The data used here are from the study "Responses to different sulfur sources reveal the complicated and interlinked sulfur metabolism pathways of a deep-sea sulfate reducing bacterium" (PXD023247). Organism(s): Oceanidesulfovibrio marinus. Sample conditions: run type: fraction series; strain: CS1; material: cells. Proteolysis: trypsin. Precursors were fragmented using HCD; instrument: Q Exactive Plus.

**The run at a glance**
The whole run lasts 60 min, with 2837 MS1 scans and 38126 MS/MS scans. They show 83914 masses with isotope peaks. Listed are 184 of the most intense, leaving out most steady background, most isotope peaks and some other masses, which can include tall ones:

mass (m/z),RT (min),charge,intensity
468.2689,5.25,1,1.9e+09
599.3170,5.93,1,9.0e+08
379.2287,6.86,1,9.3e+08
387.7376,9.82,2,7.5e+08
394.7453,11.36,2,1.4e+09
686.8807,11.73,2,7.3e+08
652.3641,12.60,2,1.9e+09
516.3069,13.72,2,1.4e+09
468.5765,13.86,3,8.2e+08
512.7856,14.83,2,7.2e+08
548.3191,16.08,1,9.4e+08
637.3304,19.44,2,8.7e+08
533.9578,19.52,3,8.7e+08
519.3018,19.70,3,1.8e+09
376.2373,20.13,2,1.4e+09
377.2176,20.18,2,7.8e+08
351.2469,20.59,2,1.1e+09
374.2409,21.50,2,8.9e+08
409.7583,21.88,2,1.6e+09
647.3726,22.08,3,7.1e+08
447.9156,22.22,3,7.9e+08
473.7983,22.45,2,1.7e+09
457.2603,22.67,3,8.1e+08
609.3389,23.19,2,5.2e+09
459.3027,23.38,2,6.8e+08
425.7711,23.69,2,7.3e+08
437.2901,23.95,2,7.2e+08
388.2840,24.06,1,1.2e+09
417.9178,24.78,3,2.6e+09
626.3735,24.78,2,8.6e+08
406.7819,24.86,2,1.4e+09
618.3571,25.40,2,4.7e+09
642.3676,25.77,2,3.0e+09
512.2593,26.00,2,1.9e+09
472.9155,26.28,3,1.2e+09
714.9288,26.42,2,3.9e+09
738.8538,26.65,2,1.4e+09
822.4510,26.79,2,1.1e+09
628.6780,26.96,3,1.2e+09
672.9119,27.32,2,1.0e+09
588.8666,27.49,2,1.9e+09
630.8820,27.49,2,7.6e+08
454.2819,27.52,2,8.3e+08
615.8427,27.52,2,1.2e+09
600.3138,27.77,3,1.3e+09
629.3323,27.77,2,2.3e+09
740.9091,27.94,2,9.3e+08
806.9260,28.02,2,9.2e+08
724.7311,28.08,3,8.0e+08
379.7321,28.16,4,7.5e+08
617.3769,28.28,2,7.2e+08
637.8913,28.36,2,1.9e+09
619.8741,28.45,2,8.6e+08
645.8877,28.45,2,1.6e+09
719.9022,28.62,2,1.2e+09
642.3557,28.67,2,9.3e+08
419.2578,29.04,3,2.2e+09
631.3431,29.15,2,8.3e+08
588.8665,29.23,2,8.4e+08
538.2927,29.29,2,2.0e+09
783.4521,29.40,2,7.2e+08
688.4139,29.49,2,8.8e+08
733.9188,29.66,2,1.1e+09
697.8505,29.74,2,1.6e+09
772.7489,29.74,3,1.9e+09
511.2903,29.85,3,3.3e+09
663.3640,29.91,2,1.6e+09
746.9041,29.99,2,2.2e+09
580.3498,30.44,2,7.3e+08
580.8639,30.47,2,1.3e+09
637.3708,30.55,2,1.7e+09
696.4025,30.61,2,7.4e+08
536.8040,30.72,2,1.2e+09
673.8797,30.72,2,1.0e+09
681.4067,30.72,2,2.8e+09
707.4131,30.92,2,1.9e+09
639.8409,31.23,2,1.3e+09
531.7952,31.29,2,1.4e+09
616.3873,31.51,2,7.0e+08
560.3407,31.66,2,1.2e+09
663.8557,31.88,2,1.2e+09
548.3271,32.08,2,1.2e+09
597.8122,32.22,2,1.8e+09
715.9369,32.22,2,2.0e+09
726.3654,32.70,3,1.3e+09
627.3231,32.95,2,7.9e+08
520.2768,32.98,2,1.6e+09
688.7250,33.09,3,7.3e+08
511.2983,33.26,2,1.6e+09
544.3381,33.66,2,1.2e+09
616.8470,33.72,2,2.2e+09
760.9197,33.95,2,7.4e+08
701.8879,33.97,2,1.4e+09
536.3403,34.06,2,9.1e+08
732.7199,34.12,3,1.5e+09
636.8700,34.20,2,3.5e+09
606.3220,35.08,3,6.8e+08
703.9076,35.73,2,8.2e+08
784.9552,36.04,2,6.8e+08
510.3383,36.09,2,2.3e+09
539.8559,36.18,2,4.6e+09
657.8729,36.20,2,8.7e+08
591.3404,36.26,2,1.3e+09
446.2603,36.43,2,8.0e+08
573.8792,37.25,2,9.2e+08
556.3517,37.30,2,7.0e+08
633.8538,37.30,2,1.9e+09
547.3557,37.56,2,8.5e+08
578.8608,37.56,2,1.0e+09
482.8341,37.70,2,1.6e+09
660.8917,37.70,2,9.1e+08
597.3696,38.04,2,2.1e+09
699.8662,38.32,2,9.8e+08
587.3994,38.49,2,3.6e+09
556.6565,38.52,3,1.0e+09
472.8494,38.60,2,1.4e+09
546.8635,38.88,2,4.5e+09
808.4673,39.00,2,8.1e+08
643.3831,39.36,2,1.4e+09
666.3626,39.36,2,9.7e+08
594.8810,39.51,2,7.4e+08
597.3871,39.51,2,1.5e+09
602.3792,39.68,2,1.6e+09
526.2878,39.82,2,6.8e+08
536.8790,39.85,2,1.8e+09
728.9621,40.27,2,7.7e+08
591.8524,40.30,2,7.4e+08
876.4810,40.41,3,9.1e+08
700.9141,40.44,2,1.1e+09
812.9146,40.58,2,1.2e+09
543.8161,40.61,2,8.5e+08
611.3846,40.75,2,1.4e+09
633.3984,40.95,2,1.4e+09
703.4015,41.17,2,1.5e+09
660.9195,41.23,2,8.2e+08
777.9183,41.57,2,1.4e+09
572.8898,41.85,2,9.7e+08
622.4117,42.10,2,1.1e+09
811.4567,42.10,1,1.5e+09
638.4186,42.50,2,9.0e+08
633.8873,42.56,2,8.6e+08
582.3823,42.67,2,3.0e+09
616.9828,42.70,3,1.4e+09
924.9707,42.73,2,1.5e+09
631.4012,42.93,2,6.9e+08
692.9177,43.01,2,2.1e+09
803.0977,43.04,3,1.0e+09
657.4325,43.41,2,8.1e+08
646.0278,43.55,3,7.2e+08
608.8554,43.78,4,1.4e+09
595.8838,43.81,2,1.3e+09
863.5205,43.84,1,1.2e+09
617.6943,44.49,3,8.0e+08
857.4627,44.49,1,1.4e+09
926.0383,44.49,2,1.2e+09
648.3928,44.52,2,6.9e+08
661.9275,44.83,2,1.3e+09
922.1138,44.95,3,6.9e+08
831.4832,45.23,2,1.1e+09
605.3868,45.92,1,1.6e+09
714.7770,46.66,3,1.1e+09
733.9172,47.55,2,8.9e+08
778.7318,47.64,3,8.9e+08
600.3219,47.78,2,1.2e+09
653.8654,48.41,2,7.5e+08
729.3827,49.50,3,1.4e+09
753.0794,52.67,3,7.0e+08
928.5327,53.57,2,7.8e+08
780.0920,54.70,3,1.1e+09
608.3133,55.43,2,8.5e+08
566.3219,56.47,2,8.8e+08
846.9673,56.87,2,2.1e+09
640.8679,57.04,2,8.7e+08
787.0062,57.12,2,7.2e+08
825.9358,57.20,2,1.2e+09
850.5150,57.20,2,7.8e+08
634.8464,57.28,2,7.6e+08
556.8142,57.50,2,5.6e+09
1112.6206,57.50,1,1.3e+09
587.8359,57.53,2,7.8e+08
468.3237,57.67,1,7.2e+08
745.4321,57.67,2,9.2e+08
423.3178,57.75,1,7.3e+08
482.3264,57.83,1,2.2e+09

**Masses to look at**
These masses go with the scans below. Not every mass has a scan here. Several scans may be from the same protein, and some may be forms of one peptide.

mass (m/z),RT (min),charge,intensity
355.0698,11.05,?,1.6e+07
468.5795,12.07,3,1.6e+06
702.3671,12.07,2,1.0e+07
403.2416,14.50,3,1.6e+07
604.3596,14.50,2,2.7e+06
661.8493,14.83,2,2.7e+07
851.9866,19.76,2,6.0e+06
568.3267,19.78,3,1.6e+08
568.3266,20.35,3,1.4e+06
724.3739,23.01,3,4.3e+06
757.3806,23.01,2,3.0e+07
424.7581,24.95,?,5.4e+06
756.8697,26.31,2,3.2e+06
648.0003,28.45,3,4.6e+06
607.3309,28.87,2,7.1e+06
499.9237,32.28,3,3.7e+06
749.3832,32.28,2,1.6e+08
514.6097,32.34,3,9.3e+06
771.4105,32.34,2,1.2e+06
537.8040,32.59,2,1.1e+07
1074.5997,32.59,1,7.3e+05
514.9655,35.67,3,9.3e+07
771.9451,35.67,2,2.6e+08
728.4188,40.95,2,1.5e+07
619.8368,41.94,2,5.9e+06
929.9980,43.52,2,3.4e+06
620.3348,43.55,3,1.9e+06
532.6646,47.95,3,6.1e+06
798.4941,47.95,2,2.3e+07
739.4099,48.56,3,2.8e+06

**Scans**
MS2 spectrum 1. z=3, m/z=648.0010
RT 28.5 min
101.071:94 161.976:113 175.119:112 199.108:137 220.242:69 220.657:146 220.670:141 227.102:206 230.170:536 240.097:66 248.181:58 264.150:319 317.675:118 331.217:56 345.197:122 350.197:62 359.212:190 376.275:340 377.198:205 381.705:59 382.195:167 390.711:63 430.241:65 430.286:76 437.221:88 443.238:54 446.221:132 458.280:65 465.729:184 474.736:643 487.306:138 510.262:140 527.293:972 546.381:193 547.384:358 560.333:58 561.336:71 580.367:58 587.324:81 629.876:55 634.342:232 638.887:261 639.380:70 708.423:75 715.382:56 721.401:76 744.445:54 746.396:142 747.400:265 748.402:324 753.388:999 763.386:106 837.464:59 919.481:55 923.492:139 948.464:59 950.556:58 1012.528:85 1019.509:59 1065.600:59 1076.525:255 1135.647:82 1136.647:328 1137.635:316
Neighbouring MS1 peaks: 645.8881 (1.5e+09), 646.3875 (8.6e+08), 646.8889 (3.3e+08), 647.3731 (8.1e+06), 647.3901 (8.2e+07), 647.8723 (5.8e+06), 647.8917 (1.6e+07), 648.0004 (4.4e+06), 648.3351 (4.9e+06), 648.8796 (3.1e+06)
Peak labels: 101.071 = immonium Q; 175.119 = y1; 230.170 = tag ion; 264.150 = y5^2+; 377.198 = y7^2+; 430.241 = y4; 430.286 = b2; 487.306 = b3; 510.262 = y5-NH3; 527.293 = y5; 634.342 = b4; 753.388 = y7; 763.386 = b5; 923.492 = y9; 948.464 = b7; 1012.528 = b9-CH4SO; 1019.509 = b8; 1076.525 = b9
Possible identities:
#1 [TMT6plex]-SLGM[Oxidation]EQGAGLPEPPSAR, near certain, 99%
Looks chimeric with: [TMT6plex]-DIEQGFK[TMT6plex], 2+, precursor 647.87. Ions: 376.275 = y1; 458.280 = b2; 580.367 = y3; 587.324 = b3; 708.423 = y4; 715.382 = b4; 837.464 = y5; 950.556 = y6

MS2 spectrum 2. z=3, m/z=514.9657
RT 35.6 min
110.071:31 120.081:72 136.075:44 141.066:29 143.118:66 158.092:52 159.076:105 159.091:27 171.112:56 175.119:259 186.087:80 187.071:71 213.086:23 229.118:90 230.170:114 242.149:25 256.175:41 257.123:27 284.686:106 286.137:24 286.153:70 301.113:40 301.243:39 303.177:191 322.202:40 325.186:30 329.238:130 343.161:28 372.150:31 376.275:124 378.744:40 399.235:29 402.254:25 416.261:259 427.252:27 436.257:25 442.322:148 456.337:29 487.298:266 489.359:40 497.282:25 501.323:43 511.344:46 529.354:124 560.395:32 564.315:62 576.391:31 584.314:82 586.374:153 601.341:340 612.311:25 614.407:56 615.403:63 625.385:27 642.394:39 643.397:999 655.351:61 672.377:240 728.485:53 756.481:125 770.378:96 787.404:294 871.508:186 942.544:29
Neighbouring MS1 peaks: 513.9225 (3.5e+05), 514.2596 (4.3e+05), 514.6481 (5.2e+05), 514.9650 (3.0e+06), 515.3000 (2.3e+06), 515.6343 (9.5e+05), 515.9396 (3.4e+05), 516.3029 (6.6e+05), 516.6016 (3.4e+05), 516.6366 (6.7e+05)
Peak labels: 143.118 = int(GL-CO); 158.092 = y1-NH3; 159.076 = int(DA-CO); 171.112 = int(GL); 175.119 = y1; 186.087 = int(AN); 187.071 = int(DA); 229.118 = int(LD); 230.170 = tag ion; 242.149 = int(LQ); 257.123 = int(ANA); 286.137 = int(GLD); 286.153 = y2-NH3; 301.113 = int(DAN); 301.243 = a1; 303.177 = y2; 329.238 = b1; 343.161 = int(GGLD); 372.150 = int(DANA); 399.235 = y3-NH3; 416.261 = y3; 442.322 = b2; 487.298 = y4; 511.344 = b3-H2O; 529.354 = b3; 584.314 = y5-NH3; 586.374 = b4; 601.341 = y5; 615.403 = a5; 625.385 = b5-H2O; 643.397 = b5; 655.351 = y6-NH3; 672.377 = y6; 728.485 = a6; 756.481 = b6; 770.378 = y7-NH3; 787.404 = y7; 871.508 = b7; 942.544 = b8
Possible identities:
#1 [TMT6plex]-VLSGGLDANALQR, near certain, 99%

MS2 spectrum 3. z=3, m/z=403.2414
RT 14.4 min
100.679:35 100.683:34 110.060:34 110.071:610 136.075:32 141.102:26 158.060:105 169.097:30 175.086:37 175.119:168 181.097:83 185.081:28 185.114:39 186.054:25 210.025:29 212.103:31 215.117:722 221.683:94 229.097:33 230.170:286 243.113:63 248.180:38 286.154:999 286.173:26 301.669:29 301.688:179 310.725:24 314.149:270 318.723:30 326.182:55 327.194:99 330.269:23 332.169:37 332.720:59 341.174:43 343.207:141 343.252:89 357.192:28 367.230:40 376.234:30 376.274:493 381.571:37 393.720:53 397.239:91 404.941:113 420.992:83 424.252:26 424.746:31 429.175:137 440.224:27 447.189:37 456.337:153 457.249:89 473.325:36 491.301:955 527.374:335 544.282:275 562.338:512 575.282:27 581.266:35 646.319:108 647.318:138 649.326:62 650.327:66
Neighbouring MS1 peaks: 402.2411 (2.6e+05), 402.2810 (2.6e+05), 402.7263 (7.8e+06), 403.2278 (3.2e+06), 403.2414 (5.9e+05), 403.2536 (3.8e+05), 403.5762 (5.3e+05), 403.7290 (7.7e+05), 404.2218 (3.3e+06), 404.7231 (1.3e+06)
Peak labels: 110.071 = immonium H; 175.119 = y1; 230.170 = tag ion; 326.182 = y3-NH3; 332.169 = y6-H2O^2+; 332.720 = b4^2+; 341.174 = y6^2+; 343.207 = y3; 343.252 = b1; 367.230 = b5-H2O^2+; 376.234 = b5^2+; 397.239 = precursor-H2O^3+; 424.252 = b6-H2O^2+; 424.746 = b6-NH3^2+; 440.224 = y4-NH3; 456.337 = b2; 457.249 = y4; 527.374 = b3; 544.282 = y5
Possible identities:
#1 [TMT6plex]-ILAHSNPAR, near certain, 99%

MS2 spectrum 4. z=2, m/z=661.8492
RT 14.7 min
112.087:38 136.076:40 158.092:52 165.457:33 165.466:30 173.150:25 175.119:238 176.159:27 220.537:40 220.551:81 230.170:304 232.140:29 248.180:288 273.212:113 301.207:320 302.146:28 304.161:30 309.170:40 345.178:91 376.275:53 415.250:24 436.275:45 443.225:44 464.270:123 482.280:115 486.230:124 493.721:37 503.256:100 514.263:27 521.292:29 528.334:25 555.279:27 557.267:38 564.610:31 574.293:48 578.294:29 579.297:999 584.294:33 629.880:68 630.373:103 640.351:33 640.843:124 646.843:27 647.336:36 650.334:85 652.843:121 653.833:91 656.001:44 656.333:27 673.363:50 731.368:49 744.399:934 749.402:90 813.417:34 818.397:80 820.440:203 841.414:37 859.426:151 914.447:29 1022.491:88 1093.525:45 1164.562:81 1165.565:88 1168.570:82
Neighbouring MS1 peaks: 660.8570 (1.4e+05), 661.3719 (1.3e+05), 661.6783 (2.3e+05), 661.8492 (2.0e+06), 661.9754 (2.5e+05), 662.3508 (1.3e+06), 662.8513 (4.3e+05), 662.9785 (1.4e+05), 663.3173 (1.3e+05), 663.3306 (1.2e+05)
Peak labels: 112.087 = immonium R-NH3; 136.076 = immonium Y; 158.092 = y1-NH3; 175.119 = y1; 230.170 = tag ion; 232.140 = y2; 273.212 = a1; 301.207 = b1; 302.146 = y3-NH3; 436.275 = a2; 464.270 = b2; 486.230 = y5-NH3; 503.256 = y5; 557.267 = y6-NH3; 574.293 = y6; 579.297 = b3; 650.334 = b4; 652.843 = precursor-H2O^2+; 656.333 = y7-NH3; 673.363 = y7; 744.399 = y8; 749.402 = b5; 820.440 = b6; 841.414 = y9-H2O; 859.426 = y9; 1022.491 = y10
Possible identities:
#1 [TMT6plex]-AYN[Deamidated]AVAPSSGR, near certain, 99%

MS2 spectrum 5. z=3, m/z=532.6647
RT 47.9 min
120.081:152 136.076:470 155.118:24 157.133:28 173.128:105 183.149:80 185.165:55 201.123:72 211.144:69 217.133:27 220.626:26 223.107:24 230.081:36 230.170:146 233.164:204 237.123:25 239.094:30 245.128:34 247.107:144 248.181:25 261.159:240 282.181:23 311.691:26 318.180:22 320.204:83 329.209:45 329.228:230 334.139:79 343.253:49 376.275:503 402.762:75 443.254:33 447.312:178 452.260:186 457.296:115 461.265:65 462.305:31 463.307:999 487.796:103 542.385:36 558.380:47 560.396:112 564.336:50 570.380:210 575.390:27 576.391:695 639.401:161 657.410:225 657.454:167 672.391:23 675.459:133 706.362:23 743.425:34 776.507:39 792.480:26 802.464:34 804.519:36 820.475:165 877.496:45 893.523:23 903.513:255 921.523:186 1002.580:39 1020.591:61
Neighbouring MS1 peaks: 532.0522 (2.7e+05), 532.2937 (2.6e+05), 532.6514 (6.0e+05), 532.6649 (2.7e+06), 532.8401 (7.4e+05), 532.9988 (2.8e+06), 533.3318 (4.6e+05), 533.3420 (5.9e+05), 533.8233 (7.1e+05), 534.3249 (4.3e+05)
Peak labels: 136.076 = immonium Y; 173.128 = int(LS-CO); 201.123 = int(LS); 230.170 = tag ion; 329.228 = y4-H2O^2+; 343.253 = b1; 376.275 = y1; 457.296 = b2; 463.307 = y2; 542.385 = a3; 558.380 = y3-H2O; 570.380 = b3; 576.391 = y3; 639.401 = b4-H2O; 657.410 = b4; 657.454 = y4-H2O; 675.459 = y4; 776.507 = y5; 792.480 = a5; 802.464 = b5-H2O; 820.475 = b5; 893.523 = a6; 903.513 = b6-H2O; 921.523 = b6; 1002.580 = b7-H2O; 1020.591 = b7
Possible identities:
#1 [TMT6plex]-LNLSYTVLSK[TMT6plex], near certain, 99%

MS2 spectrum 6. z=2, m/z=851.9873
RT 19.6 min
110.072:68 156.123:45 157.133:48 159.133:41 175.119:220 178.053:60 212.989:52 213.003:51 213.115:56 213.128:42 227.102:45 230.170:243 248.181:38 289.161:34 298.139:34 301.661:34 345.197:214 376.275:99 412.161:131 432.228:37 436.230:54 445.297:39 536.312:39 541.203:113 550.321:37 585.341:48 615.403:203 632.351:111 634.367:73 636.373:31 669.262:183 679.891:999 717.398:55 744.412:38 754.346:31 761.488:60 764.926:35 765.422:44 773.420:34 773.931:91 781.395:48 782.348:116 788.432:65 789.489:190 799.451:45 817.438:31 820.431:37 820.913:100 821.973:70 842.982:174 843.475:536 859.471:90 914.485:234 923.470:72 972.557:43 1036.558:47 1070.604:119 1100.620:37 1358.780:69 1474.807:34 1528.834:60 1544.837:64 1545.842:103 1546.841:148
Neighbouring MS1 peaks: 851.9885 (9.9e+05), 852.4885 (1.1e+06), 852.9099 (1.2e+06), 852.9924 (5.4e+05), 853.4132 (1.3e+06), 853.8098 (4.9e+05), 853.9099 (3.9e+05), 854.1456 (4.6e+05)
Peak labels: 175.119 = y1; 230.170 = tag ion; 289.161 = y2; 345.197 = b1; 432.228 = b2; 436.230 = y3; 445.297 = int(SK[TMT6plex]); 536.312 = b6^2+; 632.351 = y5; 634.367 = b8^2+; 636.373 = y9^2+; 679.891 = y10^2+; 761.488 = a3; 764.926 = b10^2+; 765.422 = b10^2+ isotope; 789.489 = b3; 817.438 = y7; 842.982 = precursor-H2O^2+; 843.475 = precursor-NH3^2+; 914.485 = y8; 1358.780 = y10; 1528.834 = b10
Possible identities:
#1 [TMT6plex]-DSK[TMT6plex]PGQPVFNR, near certain, 99%

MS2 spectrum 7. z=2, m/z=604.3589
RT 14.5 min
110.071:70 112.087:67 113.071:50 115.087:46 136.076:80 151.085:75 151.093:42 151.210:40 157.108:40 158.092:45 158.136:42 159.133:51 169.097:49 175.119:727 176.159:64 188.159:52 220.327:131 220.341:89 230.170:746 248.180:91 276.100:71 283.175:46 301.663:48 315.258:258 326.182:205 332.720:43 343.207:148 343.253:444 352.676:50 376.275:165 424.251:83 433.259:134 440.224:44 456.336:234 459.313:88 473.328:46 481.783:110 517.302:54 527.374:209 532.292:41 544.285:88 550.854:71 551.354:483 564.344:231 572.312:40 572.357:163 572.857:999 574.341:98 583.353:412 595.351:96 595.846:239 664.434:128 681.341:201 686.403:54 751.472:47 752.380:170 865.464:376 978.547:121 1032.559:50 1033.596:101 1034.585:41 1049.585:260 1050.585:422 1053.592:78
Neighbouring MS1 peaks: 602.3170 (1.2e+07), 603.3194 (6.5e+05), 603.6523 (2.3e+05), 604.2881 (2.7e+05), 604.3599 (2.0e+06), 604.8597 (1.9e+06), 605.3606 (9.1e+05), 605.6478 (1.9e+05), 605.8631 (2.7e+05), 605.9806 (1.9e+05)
Same neutral mass as scan 3, at another charge and at about the same time. The peaks in common include scan 3's b1, b2, b3, b4^2+, y1, y3 and y5.
Peak labels: 110.071 = immonium H; 112.087 = immonium R-NH3; 157.108 = y1-H2O; 158.092 = y1-NH3; 169.097 = int(PA); 175.119 = y1; 230.170 = tag ion; 315.258 = a1; 326.182 = y3-NH3; 332.720 = b4^2+; 343.207 = y3; 343.253 = b1; 424.251 = b6-H2O^2+; 433.259 = b6^2+; 440.224 = y4-NH3; 456.336 = b2; 481.783 = b7^2+; 517.302 = b8^2+; 527.374 = b3; 544.285 = y5; 595.351 = precursor-H2O^2+; 595.846 = precursor-NH3^2+; 664.434 = b4; 681.341 = y6; 751.472 = b5; 752.380 = y7; 865.464 = y8; 1033.596 = b8
Possible identities:
#1 [TMT6plex]-ILAHSNPAR, near certain, 99%

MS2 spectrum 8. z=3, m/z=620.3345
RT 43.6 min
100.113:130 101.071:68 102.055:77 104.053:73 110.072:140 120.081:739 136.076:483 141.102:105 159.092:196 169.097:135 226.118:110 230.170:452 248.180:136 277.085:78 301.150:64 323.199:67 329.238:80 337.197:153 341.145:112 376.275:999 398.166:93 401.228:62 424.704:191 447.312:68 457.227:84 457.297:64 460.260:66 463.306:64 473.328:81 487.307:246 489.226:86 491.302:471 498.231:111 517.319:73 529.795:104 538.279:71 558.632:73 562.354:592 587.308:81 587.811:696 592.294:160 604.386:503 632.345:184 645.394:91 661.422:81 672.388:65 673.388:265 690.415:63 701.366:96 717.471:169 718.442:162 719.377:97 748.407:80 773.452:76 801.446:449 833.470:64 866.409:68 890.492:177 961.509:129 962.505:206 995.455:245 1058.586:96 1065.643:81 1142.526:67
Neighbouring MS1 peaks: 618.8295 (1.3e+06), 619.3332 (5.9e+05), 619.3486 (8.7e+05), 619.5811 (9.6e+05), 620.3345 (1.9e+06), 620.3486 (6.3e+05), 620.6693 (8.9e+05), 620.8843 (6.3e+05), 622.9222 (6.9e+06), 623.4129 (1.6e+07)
Peak labels: 102.055 = immonium E; 104.053 = immonium M; 120.081 = immonium F; 230.170 = tag ion; 376.275 = y1; 491.302 = y2; 517.319 = b3; 604.386 = y3; 632.345 = b4; 701.366 = b5-H2O; 717.471 = y4; 719.377 = b5; 866.409 = b6; 995.455 = b7; 1142.526 = b8
Possible identities:
#1 [TMT6plex]-SSIDSM[Oxidation]EFLLDK[TMT6plex], near certain, 99%

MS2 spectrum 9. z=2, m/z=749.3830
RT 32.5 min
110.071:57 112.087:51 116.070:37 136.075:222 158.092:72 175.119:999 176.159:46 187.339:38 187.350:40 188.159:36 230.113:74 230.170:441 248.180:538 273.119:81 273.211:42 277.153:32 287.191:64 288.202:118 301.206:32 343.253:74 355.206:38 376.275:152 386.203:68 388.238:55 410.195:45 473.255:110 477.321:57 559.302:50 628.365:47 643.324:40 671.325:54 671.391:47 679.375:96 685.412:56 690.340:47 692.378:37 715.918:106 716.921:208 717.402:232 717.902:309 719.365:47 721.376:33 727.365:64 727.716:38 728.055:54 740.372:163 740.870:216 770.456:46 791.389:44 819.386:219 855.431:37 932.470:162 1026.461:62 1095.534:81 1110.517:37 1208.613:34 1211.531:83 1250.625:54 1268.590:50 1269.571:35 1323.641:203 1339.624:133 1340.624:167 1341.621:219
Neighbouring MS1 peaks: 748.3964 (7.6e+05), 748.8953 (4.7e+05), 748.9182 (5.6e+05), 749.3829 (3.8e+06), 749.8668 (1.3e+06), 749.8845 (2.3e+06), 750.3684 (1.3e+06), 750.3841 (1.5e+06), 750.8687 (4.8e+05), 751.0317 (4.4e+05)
Peak labels: 112.087 = immonium R-NH3; 136.075 = immonium Y; 158.092 = y1-NH3; 175.119 = y1; 230.170 = tag ion; 273.119 = y2-NH3; 277.153 = int(IY); 287.191 = b1; 386.203 = y3-NH3; 388.238 = b2; 559.302 = b4; 679.375 = y5; 690.340 = b5; 740.372 = precursor-H2O^2+; 740.870 = precursor-NH3^2+; 791.389 = y6-NH3; 819.386 = b6; 932.470 = b7; 1095.534 = b8; 1110.517 = y9; 1208.613 = b9; 1323.641 = b10
Possible identities:
#1 [TMT6plex]-GTGNMEIYLDR, near certain, 99%

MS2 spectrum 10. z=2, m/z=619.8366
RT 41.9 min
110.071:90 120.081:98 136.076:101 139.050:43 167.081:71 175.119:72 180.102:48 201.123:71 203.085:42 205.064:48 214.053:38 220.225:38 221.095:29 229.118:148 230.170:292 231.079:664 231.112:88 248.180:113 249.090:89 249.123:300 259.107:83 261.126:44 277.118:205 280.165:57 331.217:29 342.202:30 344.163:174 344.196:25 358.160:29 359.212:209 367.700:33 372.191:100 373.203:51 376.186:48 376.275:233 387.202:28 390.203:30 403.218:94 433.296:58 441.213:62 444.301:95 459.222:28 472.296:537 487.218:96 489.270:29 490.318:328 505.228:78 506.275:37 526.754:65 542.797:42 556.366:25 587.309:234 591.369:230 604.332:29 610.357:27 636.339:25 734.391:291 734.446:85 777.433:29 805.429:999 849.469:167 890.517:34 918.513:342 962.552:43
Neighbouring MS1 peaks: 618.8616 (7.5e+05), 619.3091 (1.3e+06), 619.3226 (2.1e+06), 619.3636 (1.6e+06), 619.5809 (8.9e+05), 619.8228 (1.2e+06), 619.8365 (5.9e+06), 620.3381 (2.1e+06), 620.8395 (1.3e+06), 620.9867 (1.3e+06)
Peak labels: 120.081 = immonium F; 230.170 = tag ion; 249.123 = a2; 259.107 = b2-H2O; 277.118 = b2; 342.202 = int(LDI); 359.212 = y4-NH3^2+; 372.191 = b3-H2O; 376.186 = int(FLD); 376.275 = y1; 390.203 = b3; 487.218 = b4-H2O; 489.270 = int(FLDI); 490.318 = y2; 505.228 = b4; 604.332 = y3-NH3; 734.446 = y4; 849.469 = y5; 962.552 = y6
Possible identities:
#1 EFLDIMNK[TMT6plex], near certain, 99%

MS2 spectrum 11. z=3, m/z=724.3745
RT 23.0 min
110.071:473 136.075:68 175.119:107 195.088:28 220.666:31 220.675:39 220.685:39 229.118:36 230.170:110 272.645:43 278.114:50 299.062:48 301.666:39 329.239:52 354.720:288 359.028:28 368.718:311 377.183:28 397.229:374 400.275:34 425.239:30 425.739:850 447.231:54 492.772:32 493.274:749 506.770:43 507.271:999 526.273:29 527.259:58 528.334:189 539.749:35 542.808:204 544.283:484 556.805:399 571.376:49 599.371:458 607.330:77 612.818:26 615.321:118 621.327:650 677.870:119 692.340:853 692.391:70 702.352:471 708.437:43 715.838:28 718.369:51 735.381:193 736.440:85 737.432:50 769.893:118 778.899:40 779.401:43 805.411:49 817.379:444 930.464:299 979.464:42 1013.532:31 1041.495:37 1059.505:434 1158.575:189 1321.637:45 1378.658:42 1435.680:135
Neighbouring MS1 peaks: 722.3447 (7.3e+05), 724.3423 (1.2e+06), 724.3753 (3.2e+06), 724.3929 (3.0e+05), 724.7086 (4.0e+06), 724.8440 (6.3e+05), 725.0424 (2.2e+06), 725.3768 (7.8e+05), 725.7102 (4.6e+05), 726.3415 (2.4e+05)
Peak labels: 110.071 = immonium H; 136.075 = immonium Y; 175.119 = y1; 195.088 = int(HG); 229.118 = int(VE); 230.170 = tag ion; 272.645 = y6^2+; 278.114 = int(GGY); 329.239 = b1; 368.718 = b5^2+; 377.183 = int(GGYV); 397.229 = b6^2+; 400.275 = b2; 425.739 = b7^2+; 447.231 = y5; 507.271 = b8^2+; 526.273 = y6-H2O; 527.259 = y6-NH3; 528.334 = b3; 544.283 = y6; 556.805 = b9^2+; 571.376 = a4; 599.371 = b4; 612.818 = b10-NH3^2+; 615.321 = y7; 621.327 = b10^2+; 677.870 = b11^2+; 702.352 = y8; 718.369 = precursor-H2O^3+; 735.381 = b12^2+; 769.893 = b13-H2O^2+; 778.899 = b13^2+; 779.401 = b13^2+ isotope; 805.411 = b14-H2O^2+; 817.379 = y9; 930.464 = y10; 1013.532 = b8; 1041.495 = y11-H2O; 1059.505 = y11; 1158.575 = y12; 1321.637 = y13; 1378.658 = y14; 1435.680 = y15
Possible identities:
#1 [TMT6plex]-VAQAHGGYVEIDSAPGAGSR, near certain, 99%

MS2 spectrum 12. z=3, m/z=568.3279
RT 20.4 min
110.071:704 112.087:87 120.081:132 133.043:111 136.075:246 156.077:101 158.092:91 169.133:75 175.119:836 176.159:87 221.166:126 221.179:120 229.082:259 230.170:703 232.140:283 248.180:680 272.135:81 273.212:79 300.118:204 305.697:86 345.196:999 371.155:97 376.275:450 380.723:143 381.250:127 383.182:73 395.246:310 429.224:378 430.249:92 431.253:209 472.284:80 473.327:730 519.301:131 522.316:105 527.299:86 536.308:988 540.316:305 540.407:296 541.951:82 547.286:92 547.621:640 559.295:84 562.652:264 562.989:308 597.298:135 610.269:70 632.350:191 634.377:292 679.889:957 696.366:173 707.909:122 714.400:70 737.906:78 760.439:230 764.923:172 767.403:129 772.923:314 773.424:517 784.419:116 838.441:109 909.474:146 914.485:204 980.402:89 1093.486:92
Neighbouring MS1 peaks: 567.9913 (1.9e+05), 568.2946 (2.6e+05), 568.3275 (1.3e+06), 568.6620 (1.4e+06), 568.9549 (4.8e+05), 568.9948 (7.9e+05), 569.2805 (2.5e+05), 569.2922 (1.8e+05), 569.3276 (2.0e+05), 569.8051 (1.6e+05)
The same neutral mass as scan 6, at another charge. The peaks in common include scan 6's b1, b6^2+, b8^2+, b10^2+, y1, y5, y8 and y10^2+.
Peak labels: 112.087 = immonium R-NH3; 120.081 = immonium F; 158.092 = y1-NH3; 175.119 = y1; 230.170 = tag ion; 272.135 = y2-NH3; 345.196 = b1; 395.246 = b3^2+; 472.284 = b5^2+; 536.308 = b6^2+; 562.652 = precursor-NH3^3+; 562.989 = precursor-NH3^3+ isotope; 632.350 = y5; 634.377 = b8^2+; 679.889 = y10^2+; 707.909 = b9^2+; 764.923 = b10^2+; 914.485 = y8
Possible identities:
#1 [TMT6plex]-DSK[TMT6plex]PGQPVFNR, near certain, 99%

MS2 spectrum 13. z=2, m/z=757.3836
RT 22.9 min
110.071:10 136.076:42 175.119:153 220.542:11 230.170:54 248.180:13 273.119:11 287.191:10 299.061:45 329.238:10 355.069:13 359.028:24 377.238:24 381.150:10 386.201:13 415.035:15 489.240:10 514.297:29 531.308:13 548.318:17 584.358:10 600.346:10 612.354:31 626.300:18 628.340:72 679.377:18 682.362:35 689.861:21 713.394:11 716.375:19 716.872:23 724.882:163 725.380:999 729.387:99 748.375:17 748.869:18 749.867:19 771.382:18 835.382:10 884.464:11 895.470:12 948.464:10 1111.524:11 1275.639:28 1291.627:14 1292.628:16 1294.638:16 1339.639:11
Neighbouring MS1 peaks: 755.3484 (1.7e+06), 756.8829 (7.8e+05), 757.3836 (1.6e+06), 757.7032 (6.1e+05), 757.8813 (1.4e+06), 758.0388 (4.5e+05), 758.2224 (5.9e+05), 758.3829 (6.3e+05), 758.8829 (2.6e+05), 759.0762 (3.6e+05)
Against scan 9, this peptide measures about 16.00 Da heavier. Recurring here: that scan's b1, y1 and y5. Moved by the same mass: scan 9's b6 to 835.382, b7 to 948.464, b8 to 1111.524, b10 to 1339.639.
Peak labels: 136.076 = immonium Y; 175.119 = y1; 230.170 = tag ion; 273.119 = y2-NH3; 287.191 = b1; 386.201 = y3-NH3; 679.377 = y5; 725.380 = precursor-CH4SO^2+; 748.375 = precursor-H2O^2+; 748.869 = precursor-NH3^2+; 771.382 = b6-CH4SO; 835.382 = b6; 884.464 = b7-CH4SO; 948.464 = b7; 1111.524 = b8; 1275.639 = b10-CH4SO; 1339.639 = b10
Possible identities:
#1 [TMT6plex]-GTGNM[Oxidation]EIYLDR, very likely, 90%

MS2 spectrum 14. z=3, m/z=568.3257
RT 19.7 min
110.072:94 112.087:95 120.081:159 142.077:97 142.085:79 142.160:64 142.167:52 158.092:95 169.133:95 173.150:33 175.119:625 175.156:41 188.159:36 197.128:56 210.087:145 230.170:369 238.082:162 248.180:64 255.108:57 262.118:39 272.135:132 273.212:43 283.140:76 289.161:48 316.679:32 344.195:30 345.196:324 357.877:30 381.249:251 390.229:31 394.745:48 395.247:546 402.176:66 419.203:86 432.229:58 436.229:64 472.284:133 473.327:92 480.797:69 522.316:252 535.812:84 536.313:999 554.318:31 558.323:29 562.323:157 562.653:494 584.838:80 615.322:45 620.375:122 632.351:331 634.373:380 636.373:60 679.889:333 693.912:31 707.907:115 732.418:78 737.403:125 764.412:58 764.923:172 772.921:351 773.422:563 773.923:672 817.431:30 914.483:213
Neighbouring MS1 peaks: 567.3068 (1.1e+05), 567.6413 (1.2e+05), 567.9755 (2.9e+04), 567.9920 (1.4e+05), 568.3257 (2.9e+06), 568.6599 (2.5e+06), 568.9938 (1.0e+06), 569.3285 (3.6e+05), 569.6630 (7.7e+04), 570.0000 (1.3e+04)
The same neutral mass as scan 6, at another charge and at about the same time. Shared peaks include scan 6's y1, y2, y3, y5, y7, y8, y9^2+ and y10^2+.
Peak labels: 112.087 = immonium R-NH3; 120.081 = immonium F; 158.092 = y1-NH3; 169.133 = int(PV-CO); 175.119 = y1; 197.128 = int(PV); 230.170 = tag ion; 262.118 = int(FN); 272.135 = y2-NH3; 283.140 = int(PGQ); 289.161 = y2; 316.679 = y5^2+; 344.195 = int(PVF); 345.196 = b1; 395.247 = b3^2+; 419.203 = y3-NH3; 432.229 = b2; 436.229 = y3; 472.284 = b5^2+; 536.313 = b6^2+; 562.323 = precursor-H2O^3+; 562.653 = precursor-NH3^3+; 584.838 = b7^2+; 615.322 = y5-NH3; 632.351 = y5; 634.373 = b8^2+; 636.373 = y9^2+; 679.889 = y10^2+; 707.907 = b9^2+; 764.923 = b10^2+; 817.431 = y7; 914.483 = y8
Possible identities:
#1 [TMT6plex]-DSK[TMT6plex]PGQPVFNR, near certain, 99%

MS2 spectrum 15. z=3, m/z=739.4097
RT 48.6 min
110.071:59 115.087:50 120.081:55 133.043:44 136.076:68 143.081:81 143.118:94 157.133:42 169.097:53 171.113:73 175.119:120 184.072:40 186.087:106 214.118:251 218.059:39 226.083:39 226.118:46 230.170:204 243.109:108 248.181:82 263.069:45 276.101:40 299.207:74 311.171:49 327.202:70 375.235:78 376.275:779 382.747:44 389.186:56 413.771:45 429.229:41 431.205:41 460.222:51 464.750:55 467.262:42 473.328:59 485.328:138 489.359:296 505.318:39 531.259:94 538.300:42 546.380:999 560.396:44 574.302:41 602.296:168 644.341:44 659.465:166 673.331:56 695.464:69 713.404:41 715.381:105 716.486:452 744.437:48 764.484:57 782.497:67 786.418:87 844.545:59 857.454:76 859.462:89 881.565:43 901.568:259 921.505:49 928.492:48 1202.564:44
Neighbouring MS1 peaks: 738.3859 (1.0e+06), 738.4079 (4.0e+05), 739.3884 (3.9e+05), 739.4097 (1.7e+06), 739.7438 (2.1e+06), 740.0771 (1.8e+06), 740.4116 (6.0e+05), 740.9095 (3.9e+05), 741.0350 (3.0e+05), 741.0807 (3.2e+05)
Peak labels: 175.119 = y1; 230.170 = tag ion; 375.235 = y3; 485.328 = b3; 695.464 = b5; 744.437 = y6; 764.484 = b6-H2O; 782.497 = b6; 859.462 = y7; 881.565 = b7
Possible identities:
#1 [TMT6plex]-IAAPLSVM[Oxidation]DTLDQQITVR, very likely, 90%

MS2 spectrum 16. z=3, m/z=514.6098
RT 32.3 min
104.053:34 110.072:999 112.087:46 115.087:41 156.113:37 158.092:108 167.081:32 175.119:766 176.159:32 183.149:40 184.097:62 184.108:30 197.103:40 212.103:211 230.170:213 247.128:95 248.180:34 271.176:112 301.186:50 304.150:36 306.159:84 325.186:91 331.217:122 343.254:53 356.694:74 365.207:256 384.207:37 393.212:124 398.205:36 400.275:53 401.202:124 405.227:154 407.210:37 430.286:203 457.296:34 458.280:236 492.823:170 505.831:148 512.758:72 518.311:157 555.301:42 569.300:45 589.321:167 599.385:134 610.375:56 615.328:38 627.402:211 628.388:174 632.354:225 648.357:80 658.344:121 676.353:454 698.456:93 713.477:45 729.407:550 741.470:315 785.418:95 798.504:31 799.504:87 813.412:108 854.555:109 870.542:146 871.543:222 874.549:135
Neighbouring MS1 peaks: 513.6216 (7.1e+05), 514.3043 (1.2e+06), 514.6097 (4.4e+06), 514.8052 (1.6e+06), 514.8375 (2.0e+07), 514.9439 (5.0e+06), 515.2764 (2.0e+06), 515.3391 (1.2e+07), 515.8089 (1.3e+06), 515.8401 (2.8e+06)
Peak labels: 104.053 = immonium M; 110.072 = immonium H; 112.087 = immonium R-NH3; 158.092 = y1-NH3; 175.119 = y1; 184.108 = int(PN-CO); 212.103 = int(PN); 230.170 = tag ion; 306.159 = y2; 325.186 = int(PNI); 343.254 = b1; 356.694 = y6-NH3^2+; 365.207 = y6^2+; 398.205 = b5-H2O^2+; 405.227 = y3; 407.210 = b5^2+; 430.286 = a2; 458.280 = b2; 512.758 = b7^2+; 518.311 = y4; 569.300 = b8^2+; 589.321 = b3; 615.328 = y5-NH3; 632.354 = y5; 648.357 = a4; 658.344 = b4-H2O; 676.353 = b4; 729.407 = y6; 785.418 = a5; 813.412 = b5
Possible identities:
#1 [TMT6plex]-IDMSHPNIVMR, near certain, 99%

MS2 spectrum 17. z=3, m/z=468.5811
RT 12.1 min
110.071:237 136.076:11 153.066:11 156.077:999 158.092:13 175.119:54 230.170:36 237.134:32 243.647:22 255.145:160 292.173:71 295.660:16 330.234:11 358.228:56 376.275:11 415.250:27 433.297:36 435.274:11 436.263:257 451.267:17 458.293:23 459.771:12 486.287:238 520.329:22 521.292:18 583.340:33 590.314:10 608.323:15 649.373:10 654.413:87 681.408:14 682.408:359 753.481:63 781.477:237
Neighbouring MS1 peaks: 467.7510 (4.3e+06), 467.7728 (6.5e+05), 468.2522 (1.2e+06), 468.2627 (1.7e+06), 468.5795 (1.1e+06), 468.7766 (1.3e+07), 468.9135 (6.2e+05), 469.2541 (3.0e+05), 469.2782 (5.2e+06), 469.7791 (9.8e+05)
Peak labels: 136.076 = immonium Y; 230.170 = tag ion; 330.234 = a1; 358.228 = b1; 376.275 = y1; 433.297 = y2; 520.329 = y3; 521.292 = b2; 590.314 = b3-H2O; 608.323 = b3; 649.373 = y4
Possible identities:
#1 [TMT6plex]-QYSM[Oxidation]ESGK[TMT6plex], very likely, 90%

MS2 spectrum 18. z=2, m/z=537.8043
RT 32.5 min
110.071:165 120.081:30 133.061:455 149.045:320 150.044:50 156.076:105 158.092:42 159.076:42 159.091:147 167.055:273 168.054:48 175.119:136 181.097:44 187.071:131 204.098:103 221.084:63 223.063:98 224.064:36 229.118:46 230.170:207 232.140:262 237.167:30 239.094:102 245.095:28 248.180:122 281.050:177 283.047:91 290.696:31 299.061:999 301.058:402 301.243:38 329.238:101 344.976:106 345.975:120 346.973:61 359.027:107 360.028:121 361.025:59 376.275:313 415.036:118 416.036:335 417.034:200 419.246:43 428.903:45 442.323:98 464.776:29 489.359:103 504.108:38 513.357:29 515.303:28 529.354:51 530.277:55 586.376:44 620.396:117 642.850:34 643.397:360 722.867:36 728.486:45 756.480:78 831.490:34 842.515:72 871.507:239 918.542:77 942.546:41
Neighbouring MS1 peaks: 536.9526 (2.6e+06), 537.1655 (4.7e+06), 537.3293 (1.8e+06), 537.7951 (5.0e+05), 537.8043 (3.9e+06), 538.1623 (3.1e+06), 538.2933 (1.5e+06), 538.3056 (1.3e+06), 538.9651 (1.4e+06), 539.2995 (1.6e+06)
Compared with scan 2, the neutral mass is about 468.28 Da lighter. Shared peaks include scan 2's b1, b2, b3, b4, b5, b6, b7 and b8. Moved by the same mass: that scan's y5 to 133.061 (y1 here), y6 to 204.098 (y2 here).
Peak labels: 133.061 = y1; 187.071 = y2-NH3; 204.098 = y2; 230.170 = tag ion; 301.243 = a1; 329.238 = b1; 442.323 = b2; 529.354 = b3; 586.376 = b4; 643.397 = b5; 728.486 = a6; 756.480 = b6; 871.507 = b7; 942.546 = b8
Possible identities:
#1 [TMT6plex]-VLSGGLDAN, near certain, 99%

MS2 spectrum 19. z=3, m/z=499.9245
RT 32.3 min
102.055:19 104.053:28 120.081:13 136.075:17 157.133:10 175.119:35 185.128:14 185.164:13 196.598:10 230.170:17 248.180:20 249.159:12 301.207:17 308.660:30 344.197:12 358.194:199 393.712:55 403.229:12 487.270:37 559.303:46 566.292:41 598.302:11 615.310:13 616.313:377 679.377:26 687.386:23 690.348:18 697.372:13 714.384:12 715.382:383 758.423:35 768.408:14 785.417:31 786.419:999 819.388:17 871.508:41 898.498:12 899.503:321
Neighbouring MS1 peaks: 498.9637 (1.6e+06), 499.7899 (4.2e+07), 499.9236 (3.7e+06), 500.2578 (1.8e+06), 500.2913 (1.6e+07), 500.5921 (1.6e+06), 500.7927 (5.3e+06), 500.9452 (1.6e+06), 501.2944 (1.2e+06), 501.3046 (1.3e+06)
Same neutral mass as scan 9, in a different charge state and at about the same time. The peaks in common include scan 9's b4, b5, b6, y1 and y5.
Peak labels: 102.055 = immonium E; 104.053 = immonium M; 136.075 = immonium Y; 175.119 = y1; 230.170 = tag ion; 403.229 = y3; 559.303 = b4; 566.292 = y4; 679.377 = y5; 690.348 = b5; 819.388 = b6
Possible identities:
#1 [TMT6plex]-GTGNMEIYLDR, very likely, 90%

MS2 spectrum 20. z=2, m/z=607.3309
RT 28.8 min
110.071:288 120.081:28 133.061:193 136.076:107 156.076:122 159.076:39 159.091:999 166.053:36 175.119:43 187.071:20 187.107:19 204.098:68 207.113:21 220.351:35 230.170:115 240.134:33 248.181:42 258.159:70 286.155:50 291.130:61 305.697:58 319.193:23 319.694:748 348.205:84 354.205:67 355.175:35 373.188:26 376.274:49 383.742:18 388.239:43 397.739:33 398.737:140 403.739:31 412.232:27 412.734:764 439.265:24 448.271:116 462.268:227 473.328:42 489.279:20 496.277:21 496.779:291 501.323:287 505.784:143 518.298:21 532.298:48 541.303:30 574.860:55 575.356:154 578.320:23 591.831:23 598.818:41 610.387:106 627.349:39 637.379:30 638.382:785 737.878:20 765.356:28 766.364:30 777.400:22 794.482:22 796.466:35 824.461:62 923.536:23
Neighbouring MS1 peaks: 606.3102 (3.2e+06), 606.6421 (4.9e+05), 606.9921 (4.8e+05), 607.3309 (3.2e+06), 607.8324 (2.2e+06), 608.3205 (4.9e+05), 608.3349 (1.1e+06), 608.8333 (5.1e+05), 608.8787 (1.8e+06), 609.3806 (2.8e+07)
Peak labels: 110.071 = immonium H; 133.061 = y1; 159.076 = int(SA); 159.091 = immonium W; 187.071 = y2-NH3; 187.107 = int(VS); 204.098 = y2; 230.170 = tag ion; 258.159 = int(WV-CO); 286.155 = int(WV); 291.130 = y3; 319.694 = b4^2+; 355.175 = int(WVS-H2O); 373.188 = int(WVS); 388.239 = b2; 412.734 = b5^2+; 462.268 = b6^2+; 473.328 = a3; 496.779 = b7-H2O^2+; 501.323 = b3; 505.784 = b7^2+; 532.298 = b8-H2O^2+; 541.303 = b8^2+; 598.818 = precursor-NH3^2+; 610.387 = a4; 638.382 = b4; 796.466 = a5; 824.461 = b5; 923.536 = b6
Possible identities:
#1 [TMT6plex]-GTLHWVSAN, near certain, 99%

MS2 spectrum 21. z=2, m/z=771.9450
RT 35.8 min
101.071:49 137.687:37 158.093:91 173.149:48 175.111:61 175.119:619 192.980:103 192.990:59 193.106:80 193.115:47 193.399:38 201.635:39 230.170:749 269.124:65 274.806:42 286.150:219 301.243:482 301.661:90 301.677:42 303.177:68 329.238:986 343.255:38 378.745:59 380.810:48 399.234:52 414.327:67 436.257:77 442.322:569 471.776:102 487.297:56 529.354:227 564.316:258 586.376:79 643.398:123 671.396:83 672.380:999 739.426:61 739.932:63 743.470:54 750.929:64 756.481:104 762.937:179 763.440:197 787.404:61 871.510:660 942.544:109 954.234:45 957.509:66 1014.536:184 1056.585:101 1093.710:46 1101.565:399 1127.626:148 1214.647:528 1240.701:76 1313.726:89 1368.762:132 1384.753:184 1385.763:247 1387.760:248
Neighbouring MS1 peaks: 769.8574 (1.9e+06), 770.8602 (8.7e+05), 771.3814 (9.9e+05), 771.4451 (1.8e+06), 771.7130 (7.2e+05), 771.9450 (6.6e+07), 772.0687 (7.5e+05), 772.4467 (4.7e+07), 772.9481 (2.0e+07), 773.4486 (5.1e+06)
The same neutral mass as scan 2, in a different charge state and at about the same time. Shared peaks include scan 2's b6, b7, b8, y1, y2, y4, y6 and y7.
Peak labels: 101.071 = immonium Q; 158.093 = y1-NH3; 175.119 = y1; 230.170 = tag ion; 286.150 = y2-NH3; 301.243 = a1; 303.177 = y2; 329.238 = b1; 399.234 = y3-NH3; 414.327 = a2; 442.322 = b2; 487.297 = y4; 529.354 = b3; 586.376 = b4; 643.398 = b5; 672.380 = y6; 756.481 = b6; 762.937 = precursor-H2O^2+; 763.440 = precursor-H2O^2+ isotope; 787.404 = y7; 871.510 = b7; 942.544 = b8; 957.509 = y9; 1014.536 = y10; 1056.585 = b9; 1101.565 = y11; 1127.626 = b10; 1214.647 = y12; 1240.701 = b11; 1368.762 = b12
Possible identities:
#1 [TMT6plex]-VLSGGLDANALQR, near certain, 99%

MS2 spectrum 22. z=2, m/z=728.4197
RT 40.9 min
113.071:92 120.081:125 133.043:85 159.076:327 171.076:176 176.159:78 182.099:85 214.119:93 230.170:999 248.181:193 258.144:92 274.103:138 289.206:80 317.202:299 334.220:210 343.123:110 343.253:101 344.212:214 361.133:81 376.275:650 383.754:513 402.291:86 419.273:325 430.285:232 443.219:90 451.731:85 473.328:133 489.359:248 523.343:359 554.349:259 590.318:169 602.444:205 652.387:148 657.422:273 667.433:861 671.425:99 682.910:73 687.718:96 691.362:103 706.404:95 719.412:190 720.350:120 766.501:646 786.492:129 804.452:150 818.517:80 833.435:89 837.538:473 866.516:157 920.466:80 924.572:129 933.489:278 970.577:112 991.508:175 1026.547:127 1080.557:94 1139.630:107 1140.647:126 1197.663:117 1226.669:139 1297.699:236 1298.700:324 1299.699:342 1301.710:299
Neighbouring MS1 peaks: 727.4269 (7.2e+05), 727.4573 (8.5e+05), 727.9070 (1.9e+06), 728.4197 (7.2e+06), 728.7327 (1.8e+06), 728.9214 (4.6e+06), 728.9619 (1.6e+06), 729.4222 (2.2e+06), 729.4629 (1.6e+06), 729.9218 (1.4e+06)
Peak labels: 120.081 = immonium F; 133.043 = immonium C(cam); 230.170 = tag ion; 289.206 = a1; 317.202 = b1; 376.275 = y1; 402.291 = a2; 430.285 = b2; 523.343 = y2; 590.318 = b3; 652.387 = y3; 691.362 = b4; 719.412 = precursor-H2O^2+; 804.452 = b5; 866.516 = y5; 933.489 = b6; 1026.547 = y6; 1080.557 = b7; 1139.630 = y7
Possible identities:
#1 [TMT6plex]-SLC[Carbamidomethyl]TLEFK[TMT6plex], near certain, 99%

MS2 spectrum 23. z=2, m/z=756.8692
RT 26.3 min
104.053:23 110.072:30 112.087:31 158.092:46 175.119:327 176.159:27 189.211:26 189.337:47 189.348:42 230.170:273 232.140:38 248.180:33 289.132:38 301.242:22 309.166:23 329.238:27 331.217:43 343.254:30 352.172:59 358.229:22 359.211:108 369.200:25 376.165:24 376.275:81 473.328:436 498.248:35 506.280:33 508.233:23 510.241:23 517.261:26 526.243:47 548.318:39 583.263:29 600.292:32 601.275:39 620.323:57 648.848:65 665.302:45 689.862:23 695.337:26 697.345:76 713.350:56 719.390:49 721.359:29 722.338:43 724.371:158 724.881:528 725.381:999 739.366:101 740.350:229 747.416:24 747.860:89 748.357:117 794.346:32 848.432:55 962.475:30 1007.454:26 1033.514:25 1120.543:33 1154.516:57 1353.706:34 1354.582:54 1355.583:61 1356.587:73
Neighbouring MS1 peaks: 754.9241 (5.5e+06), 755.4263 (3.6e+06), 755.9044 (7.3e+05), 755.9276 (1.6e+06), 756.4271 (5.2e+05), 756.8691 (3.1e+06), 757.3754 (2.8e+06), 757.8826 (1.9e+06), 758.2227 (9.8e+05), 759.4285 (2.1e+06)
Peak labels: 104.053 = immonium M; 112.087 = immonium R-NH3; 158.092 = y1-NH3; 175.119 = y1; 230.170 = tag ion; 289.132 = y2-NH3; 331.217 = a1; 359.211 = b1; 376.165 = y3-NH3; 506.280 = b2; 620.323 = b3; 665.302 = y6; 719.390 = b4; 747.860 = precursor-H2O^2+; 748.357 = precursor-NH3^2+; 794.346 = y7; 848.432 = b5; 962.475 = b6; 1007.454 = y9; 1033.514 = b7; 1120.543 = b8; 1154.516 = y10
Possible identities:
#1 [TMT6plex]-EFNVENASSMR, near certain, 99%

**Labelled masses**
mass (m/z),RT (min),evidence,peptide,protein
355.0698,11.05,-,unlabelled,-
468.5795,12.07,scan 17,[TMT6plex]-QYSM[Oxidation]ESGK[TMT6plex],rho
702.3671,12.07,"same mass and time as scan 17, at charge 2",[TMT6plex]-QYSM[Oxidation]ESGK[TMT6plex],rho
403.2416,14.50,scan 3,[TMT6plex]-ILAHSNPAR,histidine kinase (A0A6P1ZJK5)
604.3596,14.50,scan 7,[TMT6plex]-ILAHSNPAR,histidine kinase (A0A6P1ZJK5)
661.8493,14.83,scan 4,[TMT6plex]-AYN[Deamidated]AVAPSSGR,rho
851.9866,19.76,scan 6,[TMT6plex]-DSK[TMT6plex]PGQPVFNR,glnS
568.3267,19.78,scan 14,[TMT6plex]-DSK[TMT6plex]PGQPVFNR,glnS
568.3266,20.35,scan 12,[TMT6plex]-DSK[TMT6plex]PGQPVFNR,glnS
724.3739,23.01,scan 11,[TMT6plex]-VAQAHGGYVEIDSAPGAGSR,histidine kinase (A0A6P1ZJK5)
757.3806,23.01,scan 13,[TMT6plex]-GTGNM[Oxidation]EIYLDR,rho
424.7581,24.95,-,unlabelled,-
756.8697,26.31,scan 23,[TMT6plex]-EFNVENASSMR,rho
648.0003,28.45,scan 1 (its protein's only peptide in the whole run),[TMT6plex]-SLGM[Oxidation]EQGAGLPEPPSAR,amrA (rests on one peptide)
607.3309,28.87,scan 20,[TMT6plex]-GTLHWVSAN,glnS
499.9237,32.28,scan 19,[TMT6plex]-GTGNMEIYLDR,rho
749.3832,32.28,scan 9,[TMT6plex]-GTGNMEIYLDR,rho
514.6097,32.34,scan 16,[TMT6plex]-IDMSHPNIVMR,glnS
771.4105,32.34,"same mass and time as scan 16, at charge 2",[TMT6plex]-IDMSHPNIVMR,glnS
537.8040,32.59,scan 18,[TMT6plex]-VLSGGLDAN,rho
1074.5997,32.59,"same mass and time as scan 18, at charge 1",[TMT6plex]-VLSGGLDAN,rho
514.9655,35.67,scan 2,[TMT6plex]-VLSGGLDANALQR,rho
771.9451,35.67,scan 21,[TMT6plex]-VLSGGLDANALQR,rho
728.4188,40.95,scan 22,[TMT6plex]-SLC[Carbamidomethyl]TLEFK[TMT6plex],glnS
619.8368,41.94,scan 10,EFLDIMNK[TMT6plex],rho
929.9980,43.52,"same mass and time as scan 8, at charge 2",[TMT6plex]-SSIDSM[Oxidation]EFLLDK[TMT6plex],rho
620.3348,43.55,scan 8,[TMT6plex]-SSIDSM[Oxidation]EFLLDK[TMT6plex],rho
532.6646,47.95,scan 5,[TMT6plex]-LNLSYTVLSK[TMT6plex],glnS
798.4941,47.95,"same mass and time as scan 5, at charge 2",[TMT6plex]-LNLSYTVLSK[TMT6plex],glnS
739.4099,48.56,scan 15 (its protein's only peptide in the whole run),[TMT6plex]-IAAPLSVM[Oxidation]DTLDQQITVR,Cyclophilin-like domain-containing protein (A0ABX6NCA6) (rests on one peptide)

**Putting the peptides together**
- Scans 2, 4, 8, 9, 10, 13, 17, 18, 19, 21 and 23: 8 peptides of Transcription termination factor Rho (rho, A0A6P1ZIF2). These scans cover residues 37-47, 161-168, 287-310, 351-361, 405-416 and 425-432 of its 432 residues.
- Scans 3, 7 and 11: 2 peptides of histidine kinase (DQK91_03670, A0A6P1ZJK5). These scans cover residues 97-105 and 566-585 of its 597 residues.
- Scans 5, 6, 12, 14, 16, 20 and 22: 5 peptides of Glutamine--tRNA ligase (glnS, A0ABX6NML9). These scans cover residues 181-191, 232-239, 265-274, 459-467 and 537-547 of its 564 residues.